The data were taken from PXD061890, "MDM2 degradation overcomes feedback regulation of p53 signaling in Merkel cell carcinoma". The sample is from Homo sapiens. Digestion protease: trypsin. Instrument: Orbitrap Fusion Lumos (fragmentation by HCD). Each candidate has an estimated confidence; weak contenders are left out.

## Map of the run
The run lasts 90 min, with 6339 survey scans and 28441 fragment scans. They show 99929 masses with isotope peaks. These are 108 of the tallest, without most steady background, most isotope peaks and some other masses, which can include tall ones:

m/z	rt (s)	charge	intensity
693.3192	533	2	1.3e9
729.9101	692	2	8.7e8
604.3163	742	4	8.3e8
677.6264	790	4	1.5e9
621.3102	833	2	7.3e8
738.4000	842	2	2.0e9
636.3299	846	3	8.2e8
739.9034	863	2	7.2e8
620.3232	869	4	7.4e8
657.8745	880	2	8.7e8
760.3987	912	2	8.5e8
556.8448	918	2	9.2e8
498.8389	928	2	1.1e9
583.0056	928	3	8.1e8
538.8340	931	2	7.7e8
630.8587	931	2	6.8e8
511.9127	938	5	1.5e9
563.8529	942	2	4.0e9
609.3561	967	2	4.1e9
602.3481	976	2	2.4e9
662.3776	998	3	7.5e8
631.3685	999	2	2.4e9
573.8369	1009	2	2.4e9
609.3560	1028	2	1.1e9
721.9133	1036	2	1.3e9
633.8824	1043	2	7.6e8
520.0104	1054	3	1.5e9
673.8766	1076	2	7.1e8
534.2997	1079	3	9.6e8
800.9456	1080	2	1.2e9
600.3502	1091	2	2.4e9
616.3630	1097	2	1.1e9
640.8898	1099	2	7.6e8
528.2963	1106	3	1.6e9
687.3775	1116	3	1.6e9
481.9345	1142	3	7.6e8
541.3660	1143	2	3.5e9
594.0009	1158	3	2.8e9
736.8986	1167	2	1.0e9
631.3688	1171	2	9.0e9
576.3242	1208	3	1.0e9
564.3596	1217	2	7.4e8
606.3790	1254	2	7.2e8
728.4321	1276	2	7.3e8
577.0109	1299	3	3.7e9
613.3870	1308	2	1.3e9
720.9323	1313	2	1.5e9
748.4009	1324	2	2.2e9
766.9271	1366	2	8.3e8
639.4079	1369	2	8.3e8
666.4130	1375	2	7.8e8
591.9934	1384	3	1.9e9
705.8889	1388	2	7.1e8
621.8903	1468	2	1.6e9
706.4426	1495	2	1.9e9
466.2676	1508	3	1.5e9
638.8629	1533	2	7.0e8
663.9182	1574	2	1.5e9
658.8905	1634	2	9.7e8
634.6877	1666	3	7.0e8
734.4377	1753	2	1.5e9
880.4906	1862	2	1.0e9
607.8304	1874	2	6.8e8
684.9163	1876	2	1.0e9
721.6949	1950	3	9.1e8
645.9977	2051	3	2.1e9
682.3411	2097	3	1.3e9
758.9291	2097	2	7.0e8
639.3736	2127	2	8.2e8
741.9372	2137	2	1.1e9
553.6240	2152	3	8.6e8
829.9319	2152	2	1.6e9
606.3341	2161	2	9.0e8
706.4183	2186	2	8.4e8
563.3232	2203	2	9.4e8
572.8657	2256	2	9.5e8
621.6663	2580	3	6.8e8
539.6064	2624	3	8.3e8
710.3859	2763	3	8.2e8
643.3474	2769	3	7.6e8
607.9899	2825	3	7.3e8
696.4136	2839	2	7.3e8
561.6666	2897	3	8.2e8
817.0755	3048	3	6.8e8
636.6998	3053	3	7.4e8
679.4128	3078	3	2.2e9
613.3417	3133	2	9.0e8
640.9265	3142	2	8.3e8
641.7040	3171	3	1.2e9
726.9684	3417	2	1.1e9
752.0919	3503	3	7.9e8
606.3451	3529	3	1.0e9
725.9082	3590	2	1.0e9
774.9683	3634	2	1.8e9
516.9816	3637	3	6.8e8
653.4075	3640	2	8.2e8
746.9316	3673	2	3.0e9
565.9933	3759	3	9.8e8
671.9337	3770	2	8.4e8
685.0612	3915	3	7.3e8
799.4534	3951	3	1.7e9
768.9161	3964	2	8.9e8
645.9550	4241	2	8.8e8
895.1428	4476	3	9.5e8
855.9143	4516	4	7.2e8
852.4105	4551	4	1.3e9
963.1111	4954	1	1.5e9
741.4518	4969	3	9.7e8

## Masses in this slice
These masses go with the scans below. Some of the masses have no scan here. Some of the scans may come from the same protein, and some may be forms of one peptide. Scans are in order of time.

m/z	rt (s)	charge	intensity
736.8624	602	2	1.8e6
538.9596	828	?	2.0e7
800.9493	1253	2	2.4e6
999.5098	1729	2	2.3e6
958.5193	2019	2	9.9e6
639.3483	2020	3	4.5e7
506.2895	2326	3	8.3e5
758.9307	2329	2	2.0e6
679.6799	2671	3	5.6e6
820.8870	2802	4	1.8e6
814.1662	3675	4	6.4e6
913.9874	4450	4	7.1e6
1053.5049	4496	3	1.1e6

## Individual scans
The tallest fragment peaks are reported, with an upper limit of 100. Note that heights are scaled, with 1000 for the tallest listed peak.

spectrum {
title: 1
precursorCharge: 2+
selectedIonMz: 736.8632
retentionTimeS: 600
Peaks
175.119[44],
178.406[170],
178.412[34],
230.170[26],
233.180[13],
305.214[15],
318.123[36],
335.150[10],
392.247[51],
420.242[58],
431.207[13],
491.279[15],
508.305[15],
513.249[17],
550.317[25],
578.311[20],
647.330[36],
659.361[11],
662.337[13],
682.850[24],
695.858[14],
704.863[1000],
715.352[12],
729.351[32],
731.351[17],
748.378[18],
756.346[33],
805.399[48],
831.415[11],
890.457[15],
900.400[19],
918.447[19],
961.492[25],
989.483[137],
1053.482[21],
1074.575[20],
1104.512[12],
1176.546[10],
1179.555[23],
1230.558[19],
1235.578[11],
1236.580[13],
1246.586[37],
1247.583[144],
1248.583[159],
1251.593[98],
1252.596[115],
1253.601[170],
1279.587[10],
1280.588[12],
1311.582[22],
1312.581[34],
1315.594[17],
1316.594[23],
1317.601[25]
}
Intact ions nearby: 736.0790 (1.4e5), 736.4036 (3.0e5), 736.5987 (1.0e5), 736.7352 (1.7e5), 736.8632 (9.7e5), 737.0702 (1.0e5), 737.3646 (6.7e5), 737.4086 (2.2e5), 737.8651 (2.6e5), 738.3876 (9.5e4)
Candidate sequences: {"(tmtpro)-DASM(ox)TQALC(cam)R": "probable"}
From: Ubiquitin carboxyl-terminal hydrolase 38 (USP38, Q8NB14)
Fragment ions:
  175.119 y(1)
  305.214 intact tag
  318.123 y(2)-NH3
  335.150 y(2)
  392.247 a(1)
  420.242 b(1)
  431.207 y(3)-NH3
  491.279 b(2)
  550.317 a(3)
  578.311 b(3)
  647.330 y(5)
  704.863 precursor-CH4SO++
  731.351 y(6)-NH3
  748.378 y(6)
  831.415 y(7)-CH4SO
  890.457 b(6)-CH4SO
  918.447 y(8)-CH4SO
  961.492 b(7)-CH4SO
  989.483 y(9)-CH4SO
  1053.482 y(9)
  1074.575 b(8)-CH4SO
  1280.588 b(9)-H2O

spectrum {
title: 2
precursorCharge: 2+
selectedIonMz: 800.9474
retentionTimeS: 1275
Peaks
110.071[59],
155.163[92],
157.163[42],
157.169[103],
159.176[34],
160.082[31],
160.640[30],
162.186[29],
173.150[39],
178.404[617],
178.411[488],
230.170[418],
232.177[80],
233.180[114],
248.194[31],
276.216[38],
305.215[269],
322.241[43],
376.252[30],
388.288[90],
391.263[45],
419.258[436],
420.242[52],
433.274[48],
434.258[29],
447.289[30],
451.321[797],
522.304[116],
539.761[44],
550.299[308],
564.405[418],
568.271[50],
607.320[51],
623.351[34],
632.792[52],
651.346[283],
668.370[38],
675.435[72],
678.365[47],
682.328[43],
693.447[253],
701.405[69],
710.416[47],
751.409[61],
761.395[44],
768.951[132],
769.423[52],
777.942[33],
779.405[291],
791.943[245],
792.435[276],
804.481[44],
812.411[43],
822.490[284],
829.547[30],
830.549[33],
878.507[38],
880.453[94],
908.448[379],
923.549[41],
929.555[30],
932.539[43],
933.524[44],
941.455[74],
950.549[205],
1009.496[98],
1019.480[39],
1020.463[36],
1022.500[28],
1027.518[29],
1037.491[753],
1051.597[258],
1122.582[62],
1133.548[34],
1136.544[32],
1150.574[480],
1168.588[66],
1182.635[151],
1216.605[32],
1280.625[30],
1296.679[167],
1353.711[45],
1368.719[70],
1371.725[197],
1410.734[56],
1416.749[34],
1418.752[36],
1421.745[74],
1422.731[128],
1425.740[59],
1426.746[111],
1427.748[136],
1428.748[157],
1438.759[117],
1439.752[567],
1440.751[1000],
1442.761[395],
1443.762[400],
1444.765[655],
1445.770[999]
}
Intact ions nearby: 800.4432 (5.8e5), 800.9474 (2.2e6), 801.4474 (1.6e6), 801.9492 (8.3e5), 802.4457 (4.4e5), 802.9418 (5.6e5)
Candidate sequences: {"(tmtpro)-NC(cam)SIEEIK(tmtpro)": "probable"}
From: Caspase activity and apoptosis inhibitor 1 (CAAP1, Q9H8G2)
Fragment ions:
  305.215 intact tag
  391.263 a(1)
  419.258 b(1)
  451.321 y(1)
  564.405 y(2)
  675.435 y(3)-H2O
  693.447 y(3)
  751.409 a(4)
  761.395 b(4)-H2O
  779.405 b(4)
  791.943 precursor-H2O++
  792.435 precursor-NH3++
  804.481 y(4)-H2O
  822.490 y(4)
  880.453 a(5)
  908.448 b(5)
  1009.496 a(6)
  1019.480 b(6)-H2O
  1020.463 b(6)-NH3
  1037.491 b(6)
  1122.582 a(7)
  1133.548 b(7)-NH3
  1150.574 b(7)
  1182.635 y(7)

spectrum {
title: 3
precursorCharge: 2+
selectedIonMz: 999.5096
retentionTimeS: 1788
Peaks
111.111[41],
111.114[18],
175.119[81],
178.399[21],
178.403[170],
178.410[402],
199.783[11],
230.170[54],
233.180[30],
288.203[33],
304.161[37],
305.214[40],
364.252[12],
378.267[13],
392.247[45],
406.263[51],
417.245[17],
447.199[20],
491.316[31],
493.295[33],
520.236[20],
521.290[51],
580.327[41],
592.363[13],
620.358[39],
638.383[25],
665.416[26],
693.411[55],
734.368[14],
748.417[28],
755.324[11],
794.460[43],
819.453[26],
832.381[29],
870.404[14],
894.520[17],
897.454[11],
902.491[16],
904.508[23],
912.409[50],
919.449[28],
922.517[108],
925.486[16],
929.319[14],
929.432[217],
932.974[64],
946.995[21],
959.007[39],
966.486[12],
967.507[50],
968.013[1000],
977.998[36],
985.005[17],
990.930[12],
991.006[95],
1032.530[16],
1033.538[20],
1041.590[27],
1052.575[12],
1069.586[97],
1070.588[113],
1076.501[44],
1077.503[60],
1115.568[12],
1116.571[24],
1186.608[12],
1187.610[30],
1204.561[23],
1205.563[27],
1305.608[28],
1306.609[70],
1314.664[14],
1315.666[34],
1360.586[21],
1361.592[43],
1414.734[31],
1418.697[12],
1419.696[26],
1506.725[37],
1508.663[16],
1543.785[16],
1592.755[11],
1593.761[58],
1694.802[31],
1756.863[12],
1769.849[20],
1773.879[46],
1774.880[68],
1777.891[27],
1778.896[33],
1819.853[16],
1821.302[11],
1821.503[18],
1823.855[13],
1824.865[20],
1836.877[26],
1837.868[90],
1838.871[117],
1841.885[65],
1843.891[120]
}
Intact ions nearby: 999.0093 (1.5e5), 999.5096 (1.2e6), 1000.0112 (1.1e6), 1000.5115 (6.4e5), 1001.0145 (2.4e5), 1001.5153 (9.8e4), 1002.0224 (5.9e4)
Candidate sequences: {"(tmtpro)-TSSLTQFPPSQSEER": "secure"}
From: Ran-binding protein 3 (RANBP3, Q9H6Z4)
Fragment ions:
  175.119 y(1)
  304.161 y(2)
  305.214 intact tag
  378.267 a(1)
  406.263 b(1)
  493.295 b(2)
  520.236 y(4)
  580.327 b(3)
  665.416 a(4)
  693.411 b(4)
  794.460 b(5)
  832.381 y(7)
  894.520 a(6)
  904.508 b(6)-H2O
  912.409 y(8)-NH3
  922.517 b(6)
  929.432 y(8)
  1041.590 a(7)
  1069.586 b(7)
  1070.588 b(7) M+1
  1076.501 y(9)
  1204.561 y(10)
  1205.563 y(10) M+1
  1305.608 y(11)
  1418.697 y(12)
  1592.755 y(14)

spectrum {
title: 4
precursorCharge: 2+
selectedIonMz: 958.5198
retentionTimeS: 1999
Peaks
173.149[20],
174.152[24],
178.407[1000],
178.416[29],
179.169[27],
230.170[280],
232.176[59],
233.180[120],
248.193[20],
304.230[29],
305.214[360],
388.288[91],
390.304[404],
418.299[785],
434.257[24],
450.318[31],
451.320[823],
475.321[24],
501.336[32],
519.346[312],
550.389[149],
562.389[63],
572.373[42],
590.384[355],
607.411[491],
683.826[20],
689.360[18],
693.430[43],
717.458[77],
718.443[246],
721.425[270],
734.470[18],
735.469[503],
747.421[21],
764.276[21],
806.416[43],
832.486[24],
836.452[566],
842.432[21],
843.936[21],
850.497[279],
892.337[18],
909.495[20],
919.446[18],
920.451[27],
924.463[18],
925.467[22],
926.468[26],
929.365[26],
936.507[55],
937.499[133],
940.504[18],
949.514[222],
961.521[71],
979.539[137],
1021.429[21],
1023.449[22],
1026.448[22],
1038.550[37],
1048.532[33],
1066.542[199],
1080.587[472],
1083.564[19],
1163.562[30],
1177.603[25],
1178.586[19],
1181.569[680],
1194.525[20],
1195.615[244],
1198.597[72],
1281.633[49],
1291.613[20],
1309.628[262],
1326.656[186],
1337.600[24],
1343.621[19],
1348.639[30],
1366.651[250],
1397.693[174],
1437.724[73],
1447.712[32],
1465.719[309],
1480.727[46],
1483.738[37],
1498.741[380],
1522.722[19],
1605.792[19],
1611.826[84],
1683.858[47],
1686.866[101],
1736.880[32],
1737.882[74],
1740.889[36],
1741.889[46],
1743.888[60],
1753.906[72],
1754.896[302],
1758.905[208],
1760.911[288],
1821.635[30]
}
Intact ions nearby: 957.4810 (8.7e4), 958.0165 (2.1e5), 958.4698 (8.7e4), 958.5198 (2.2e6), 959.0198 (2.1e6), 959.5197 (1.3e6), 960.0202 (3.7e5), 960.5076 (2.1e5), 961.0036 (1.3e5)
Candidate sequences: {"(tmtpro)-ITAMDTEDQGVK(tmtpro)": "secure"}
From: Ran-binding protein 3 (RANBP3, Q9H6Z4)
Fragment ions:
  305.214 intact tag
  390.304 a(1)
  418.299 b(1)
  451.320 y(1)
  501.336 b(2)-H2O
  519.346 b(2)
  550.389 y(2)
  562.389 a(3)
  572.373 b(3)-H2O
  590.384 b(3)
  607.411 y(3)
  693.430 a(4)
  717.458 y(4)-H2O
  718.443 y(4)-NH3
  721.425 b(4)
  735.469 y(4)
  832.486 y(5)-H2O
  836.452 b(5)
  850.497 y(5)
  937.499 b(6)
  949.514 precursor-H2O++
  961.521 y(6)-H2O
  979.539 y(6)
  1038.550 a(7)
  1048.532 b(7)-H2O
  1066.542 b(7)
  1080.587 y(7)
  1163.562 b(8)-H2O
  1177.603 y(8)-H2O
  1178.586 y(8)-NH3
  1181.569 b(8)
  1195.615 y(8)
  1281.633 a(9)
  1291.613 b(9)-H2O
  1309.628 b(9)
  1326.656 y(9)
  1348.639 b(10)-H2O
  1366.651 b(10)
  1397.693 y(10)
  1437.724 a(11)
  1447.712 b(11)-H2O
  1465.719 b(11)
  1480.727 y(11)-H2O
  1498.741 y(11)

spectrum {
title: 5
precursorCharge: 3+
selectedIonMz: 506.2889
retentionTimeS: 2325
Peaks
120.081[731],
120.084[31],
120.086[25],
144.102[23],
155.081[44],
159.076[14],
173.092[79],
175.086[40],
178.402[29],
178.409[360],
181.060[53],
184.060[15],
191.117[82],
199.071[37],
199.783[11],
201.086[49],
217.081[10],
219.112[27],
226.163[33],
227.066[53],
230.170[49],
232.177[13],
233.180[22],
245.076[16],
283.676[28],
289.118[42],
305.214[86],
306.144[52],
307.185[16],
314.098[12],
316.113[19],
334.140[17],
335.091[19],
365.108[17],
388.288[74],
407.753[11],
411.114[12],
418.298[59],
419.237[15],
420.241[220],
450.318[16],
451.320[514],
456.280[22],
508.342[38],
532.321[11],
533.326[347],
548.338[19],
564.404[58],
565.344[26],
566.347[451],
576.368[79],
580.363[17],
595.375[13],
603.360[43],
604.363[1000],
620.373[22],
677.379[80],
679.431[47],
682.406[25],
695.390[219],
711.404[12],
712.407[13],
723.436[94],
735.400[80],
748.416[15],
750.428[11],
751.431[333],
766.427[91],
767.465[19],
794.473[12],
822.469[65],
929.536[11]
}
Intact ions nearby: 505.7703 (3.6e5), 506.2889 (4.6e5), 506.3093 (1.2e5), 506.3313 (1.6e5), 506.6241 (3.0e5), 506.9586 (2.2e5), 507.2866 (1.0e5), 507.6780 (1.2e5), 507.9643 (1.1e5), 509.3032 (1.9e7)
Candidate sequences: {"(tmtpro)-DLAFAEDK(tmtpro)": "secure"}
From: Protein bassoon (BSN, Q9UPA5)
Fragment ions:
  120.081 imm(F)
  173.092 int AE-CO
  191.117 int AF-CO
  201.086 int AE
  217.081 int ED-CO
  219.112 int AF
  226.163 y(1)++
  227.066 int ED-H2O
  245.076 int ED
  283.676 y(2)++
  305.214 intact tag
  316.113 int AED
  420.241 b(1)
  451.320 y(1)
  533.326 b(2)
  548.338 y(2)-H2O
  566.347 y(2)
  576.368 a(3)
  604.363 b(3)
  677.379 y(3)-H2O
  695.390 y(3)
  723.436 a(4)
  748.416 y(4)-H2O
  751.431 b(4)
  766.427 y(4)
  794.473 a(5)
  822.469 b(5)

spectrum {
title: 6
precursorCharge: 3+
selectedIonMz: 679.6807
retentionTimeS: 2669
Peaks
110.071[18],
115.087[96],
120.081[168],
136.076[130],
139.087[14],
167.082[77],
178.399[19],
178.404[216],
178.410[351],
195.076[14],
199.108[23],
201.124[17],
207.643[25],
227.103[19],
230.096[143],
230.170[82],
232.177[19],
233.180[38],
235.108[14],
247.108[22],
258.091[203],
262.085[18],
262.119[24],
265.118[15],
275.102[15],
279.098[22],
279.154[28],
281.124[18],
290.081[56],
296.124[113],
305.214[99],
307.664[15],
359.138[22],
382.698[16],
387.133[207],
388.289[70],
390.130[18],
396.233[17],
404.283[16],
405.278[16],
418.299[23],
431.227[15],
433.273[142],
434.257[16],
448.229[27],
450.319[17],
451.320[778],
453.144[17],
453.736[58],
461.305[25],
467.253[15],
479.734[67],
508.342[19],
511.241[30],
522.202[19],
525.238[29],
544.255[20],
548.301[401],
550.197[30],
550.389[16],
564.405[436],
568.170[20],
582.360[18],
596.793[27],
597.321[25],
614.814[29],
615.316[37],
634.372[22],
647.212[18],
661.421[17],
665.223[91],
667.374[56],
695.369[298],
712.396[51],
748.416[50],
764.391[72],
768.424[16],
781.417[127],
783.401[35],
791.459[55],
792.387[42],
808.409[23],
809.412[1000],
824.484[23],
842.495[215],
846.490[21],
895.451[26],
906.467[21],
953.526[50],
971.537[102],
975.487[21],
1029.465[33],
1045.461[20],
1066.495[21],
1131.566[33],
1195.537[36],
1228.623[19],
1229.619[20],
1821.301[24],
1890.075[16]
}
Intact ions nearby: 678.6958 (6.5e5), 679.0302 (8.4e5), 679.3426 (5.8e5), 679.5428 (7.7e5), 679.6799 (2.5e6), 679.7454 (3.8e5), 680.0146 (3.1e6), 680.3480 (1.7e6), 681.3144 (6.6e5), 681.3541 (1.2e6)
Candidate sequences: {"(tmtpro)-QDFNPC(cam)EYDLK(tmtpro)": "secure"}
From: Tether containing UBX domain for GLUT4 (ASPSCR1, Q9BZE9)
Fragment ions:
  120.081 imm(F)
  136.076 imm(Y)
  230.096 int PC(cam)-CO
  258.091 int PC(cam)
  262.085 int C(cam)E-CO
  262.119 int FN
  279.098 int YD
  290.081 int C(cam)E
  305.214 intact tag
  387.133 int PC(cam)E
  405.278 a(1)
  433.273 b(1)
  448.229 y(8)+++
  451.320 y(1)
  453.144 int C(cam)EY
  548.301 b(2)
  550.197 int PC(cam)EY
  564.405 y(2)
  568.170 int C(cam)EYD
  614.814 y(7)++
  615.316 y(7)++ M+1
  661.421 y(3)-H2O
  665.223 int PC(cam)EYD
  667.374 a(3)
  695.369 b(3)
  781.417 a(4)
  792.387 b(4)-NH3
  809.412 b(4)
  824.484 y(4)-H2O
  842.495 y(4)
  906.467 b(5)
  953.526 y(5)-H2O
  971.537 y(5)
  1066.495 b(6)
  1131.566 y(6)
  1195.537 b(7)
  1228.623 y(7)
  1229.619 y(7) M+1

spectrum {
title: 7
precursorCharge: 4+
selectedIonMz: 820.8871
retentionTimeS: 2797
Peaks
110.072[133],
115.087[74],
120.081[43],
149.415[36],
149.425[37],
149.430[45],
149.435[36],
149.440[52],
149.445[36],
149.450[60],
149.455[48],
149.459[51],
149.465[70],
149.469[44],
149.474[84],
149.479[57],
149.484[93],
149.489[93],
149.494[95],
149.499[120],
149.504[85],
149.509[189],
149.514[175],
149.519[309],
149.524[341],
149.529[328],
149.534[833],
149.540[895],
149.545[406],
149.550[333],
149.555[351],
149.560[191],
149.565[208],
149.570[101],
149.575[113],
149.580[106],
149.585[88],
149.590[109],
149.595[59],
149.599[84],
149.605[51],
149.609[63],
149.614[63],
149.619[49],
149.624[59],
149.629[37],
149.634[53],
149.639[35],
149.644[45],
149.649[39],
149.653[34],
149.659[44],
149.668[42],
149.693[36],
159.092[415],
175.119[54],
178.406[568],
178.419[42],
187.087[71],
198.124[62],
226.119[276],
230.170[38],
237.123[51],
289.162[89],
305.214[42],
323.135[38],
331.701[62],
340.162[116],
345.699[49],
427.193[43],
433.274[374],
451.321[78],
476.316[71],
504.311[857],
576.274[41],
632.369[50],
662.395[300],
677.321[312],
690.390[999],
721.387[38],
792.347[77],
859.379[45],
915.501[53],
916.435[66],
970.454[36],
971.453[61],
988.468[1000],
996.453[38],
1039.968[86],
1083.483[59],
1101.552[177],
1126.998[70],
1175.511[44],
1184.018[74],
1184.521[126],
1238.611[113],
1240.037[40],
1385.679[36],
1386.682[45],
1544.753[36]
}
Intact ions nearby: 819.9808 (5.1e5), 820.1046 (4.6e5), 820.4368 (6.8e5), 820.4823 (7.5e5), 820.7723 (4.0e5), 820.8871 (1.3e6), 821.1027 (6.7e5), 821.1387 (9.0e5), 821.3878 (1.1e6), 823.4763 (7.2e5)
Candidate sequences: {"(tmtpro)-QAWPQNSSSC(cam)GTEGTFHLPVDTGTENR": "secure"}
From: Protein FAM168A (FAM168A, Q92567)
Fragment ions:
  110.072 imm(H)
  120.081 imm(F)
  159.092 imm(W)
  175.119 y(1)
  289.162 y(2)
  305.214 intact tag
  340.162 int PQN
  427.193 int PQNS
  433.274 b(1)
  476.316 a(2)
  504.311 b(2)
  576.274 y(5)
  662.395 a(3)
  677.321 y(6)
  690.390 b(3)
  792.347 y(7)
  915.501 b(5)
  970.454 y(9)-H2O
  988.468 y(9)
  1101.552 y(10)
  1238.611 y(11)
  1385.679 y(12)
  1386.682 y(12) M+1

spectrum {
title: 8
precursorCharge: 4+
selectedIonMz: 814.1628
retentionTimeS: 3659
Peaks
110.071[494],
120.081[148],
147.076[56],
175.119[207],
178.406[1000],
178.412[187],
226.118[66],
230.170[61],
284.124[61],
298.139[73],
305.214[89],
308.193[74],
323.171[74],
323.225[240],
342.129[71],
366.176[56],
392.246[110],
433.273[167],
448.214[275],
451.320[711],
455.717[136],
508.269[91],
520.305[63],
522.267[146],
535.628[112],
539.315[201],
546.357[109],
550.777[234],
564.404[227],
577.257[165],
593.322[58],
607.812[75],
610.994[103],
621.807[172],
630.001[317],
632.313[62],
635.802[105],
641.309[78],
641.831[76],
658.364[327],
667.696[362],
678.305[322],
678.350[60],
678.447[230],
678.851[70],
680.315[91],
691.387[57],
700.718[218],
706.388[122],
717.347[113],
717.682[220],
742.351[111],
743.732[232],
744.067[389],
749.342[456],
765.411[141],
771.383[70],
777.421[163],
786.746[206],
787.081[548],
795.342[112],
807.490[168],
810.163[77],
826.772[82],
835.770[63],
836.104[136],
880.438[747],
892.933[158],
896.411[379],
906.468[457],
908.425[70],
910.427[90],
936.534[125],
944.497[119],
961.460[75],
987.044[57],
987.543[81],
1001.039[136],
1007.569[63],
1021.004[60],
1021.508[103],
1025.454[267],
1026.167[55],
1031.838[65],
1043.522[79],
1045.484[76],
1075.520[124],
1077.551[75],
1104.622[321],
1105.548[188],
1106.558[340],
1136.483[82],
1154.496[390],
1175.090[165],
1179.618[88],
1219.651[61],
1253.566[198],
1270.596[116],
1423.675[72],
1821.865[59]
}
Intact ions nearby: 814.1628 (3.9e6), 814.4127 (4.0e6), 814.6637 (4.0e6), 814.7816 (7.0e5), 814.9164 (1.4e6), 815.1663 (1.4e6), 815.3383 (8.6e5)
Candidate sequences: {"(tmtpro)-SFPEDPQHLGEWGHLDPAEENLK(tmtpro)": "secure"}
From: Zinc finger and SCAN domain-containing protein 18 (ZSCAN18, Q8TBC5)
Fragment ions:
  110.071 imm(H)
  120.081 imm(F)
  284.124 int DPA
  298.139 int PAE
  305.214 intact tag
  342.129 int PED
  366.176 int HLD
  392.246 b(1)
  451.320 y(1)
  539.315 b(2)
  564.404 y(2)
  621.807 b(8)++
  641.309 b(14)+++
  658.364 y(9)-NH3++
  678.350 b(9)++
  678.447 y(3)
  678.851 b(9)++ M+1
  717.347 b(16)+++
  717.682 b(16)+++ M+1
  765.411 b(4)
  771.383 b(11)++
  807.490 y(4)
  880.438 b(5)
  892.933 b(13)++
  936.534 y(5)
  961.460 b(14)++
  1007.569 y(6)
  1075.520 b(16)++
  1077.551 a(7)
  1104.622 y(7)
  1105.548 b(7)
  1219.651 y(8)

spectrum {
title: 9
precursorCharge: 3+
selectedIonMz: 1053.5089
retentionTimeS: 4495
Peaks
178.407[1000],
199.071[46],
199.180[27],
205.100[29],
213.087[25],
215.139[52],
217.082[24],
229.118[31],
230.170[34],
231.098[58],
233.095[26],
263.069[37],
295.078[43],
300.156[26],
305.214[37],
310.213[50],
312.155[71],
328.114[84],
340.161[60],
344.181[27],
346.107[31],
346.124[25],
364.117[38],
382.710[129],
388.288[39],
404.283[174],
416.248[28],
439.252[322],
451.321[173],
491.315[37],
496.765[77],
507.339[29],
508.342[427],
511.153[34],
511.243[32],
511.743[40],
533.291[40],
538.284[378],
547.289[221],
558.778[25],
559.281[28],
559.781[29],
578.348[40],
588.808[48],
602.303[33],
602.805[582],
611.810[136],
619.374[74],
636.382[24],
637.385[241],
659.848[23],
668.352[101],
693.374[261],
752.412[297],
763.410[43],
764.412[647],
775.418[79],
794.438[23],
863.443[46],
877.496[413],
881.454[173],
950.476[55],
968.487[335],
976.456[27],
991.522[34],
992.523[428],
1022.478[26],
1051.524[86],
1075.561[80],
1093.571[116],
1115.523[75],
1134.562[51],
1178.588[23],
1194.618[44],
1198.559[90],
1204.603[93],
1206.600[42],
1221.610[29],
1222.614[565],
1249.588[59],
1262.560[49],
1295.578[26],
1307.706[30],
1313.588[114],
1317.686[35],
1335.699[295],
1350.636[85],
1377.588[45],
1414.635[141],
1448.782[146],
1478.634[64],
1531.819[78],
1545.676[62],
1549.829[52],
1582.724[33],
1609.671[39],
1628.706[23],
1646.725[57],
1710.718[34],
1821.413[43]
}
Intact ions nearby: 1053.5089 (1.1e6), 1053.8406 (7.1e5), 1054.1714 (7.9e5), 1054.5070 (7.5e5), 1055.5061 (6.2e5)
Candidate sequences: {"(tmtpro)-VSSDALDTELLTMTDM(ox)M(ox)SEDEGK(tmtpro)": "probable"}
From: Zinc finger MYM-type protein 2 (ZMYM2, Q9UBW7)
Fragment ions:
  199.071 int DT-H2O
  205.100 int TM-CO
  213.087 int TE-H2O
  215.139 int LT
  217.082 int DT
  229.118 int LD
  231.098 int TE
  233.095 int TM
  263.069 int DM(ox)
  295.078 int M(ox)M(ox)
  300.156 int DAL
  305.214 intact tag
  328.114 int DTE-H2O
  344.181 int TEL
  346.107 int TDM(ox)-H2O
  346.124 int DTE
  364.117 int TDM(ox)
  404.283 b(1)
  451.321 y(1)
  491.315 b(2)
  508.342 y(2)
  511.153 int TDM(ox)M(ox)
  578.348 b(3)
  619.374 y(3)-H2O
  637.385 y(3)
  693.374 b(4)
  752.412 y(4)
  764.412 b(5)
  863.443 y(5)-H2O
  877.496 b(6)
  881.454 y(5)
  950.476 y(6)-H2O
  968.487 y(6)
  992.523 b(7)
  1051.524 y(7)-CH4SO
  1075.561 b(8)-H2O
  1093.571 b(8)
  1115.523 y(7)
  1194.618 a(9)
  1198.559 y(8)-CH4SO
  1204.603 b(9)-H2O
  1222.614 b(9)
  1262.560 y(8)
  1307.706 a(10)
  1313.588 y(9)-CH4SO
  1317.686 b(10)-H2O
  1335.699 b(10)
  1377.588 y(9)
  1414.635 y(10)-CH4SO
  1448.782 b(11)
  1478.634 y(10)
  1531.819 b(12)-H2O
  1545.676 y(11)-CH4SO
  1549.829 b(12)
  1609.671 y(11)
  1646.725 y(12)-CH4SO
  1710.718 y(12)

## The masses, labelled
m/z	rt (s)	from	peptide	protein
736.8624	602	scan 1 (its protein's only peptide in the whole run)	(tmtpro)-DASM(ox)TQALC(cam)R	USP38 (rests on one peptide)
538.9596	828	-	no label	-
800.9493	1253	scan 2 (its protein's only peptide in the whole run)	(tmtpro)-NC(cam)SIEEIK(tmtpro)	CAAP1 (rests on one peptide)
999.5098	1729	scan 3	(tmtpro)-TSSLTQFPPSQSEER	RANBP3
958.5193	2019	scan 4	(tmtpro)-ITAMDTEDQGVK(tmtpro)	RANBP3
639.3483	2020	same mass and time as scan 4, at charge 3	(tmtpro)-ITAMDTEDQGVK(tmtpro)	RANBP3
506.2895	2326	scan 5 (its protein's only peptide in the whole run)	(tmtpro)-DLAFAEDK(tmtpro)	BSN (rests on one peptide)
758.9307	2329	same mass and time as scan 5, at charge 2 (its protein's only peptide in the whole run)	(tmtpro)-DLAFAEDK(tmtpro)	BSN (rests on one peptide)
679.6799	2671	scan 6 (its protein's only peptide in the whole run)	(tmtpro)-QDFNPC(cam)EYDLK(tmtpro)	ASPSCR1 (rests on one peptide)
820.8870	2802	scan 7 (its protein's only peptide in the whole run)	(tmtpro)-QAWPQNSSSC(cam)GTEGTFHLPVDTGTENR	FAM168A (rests on one peptide)
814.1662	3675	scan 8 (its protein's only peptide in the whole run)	(tmtpro)-SFPEDPQHLGEWGHLDPAEENLK(tmtpro)	ZSCAN18 (rests on one peptide)
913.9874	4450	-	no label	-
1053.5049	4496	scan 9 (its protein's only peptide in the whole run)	(tmtpro)-VSSDALDTELLTMTDM(ox)M(ox)SEDEGK(tmtpro)	ZMYM2 (rests on one peptide)

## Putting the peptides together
- Scans 3 and 4: 2 peptides of Ran-binding protein 3 (RANBP3, Q9H6Z4). These scans cover residues 124-138 and 475-486 of its 567 residues.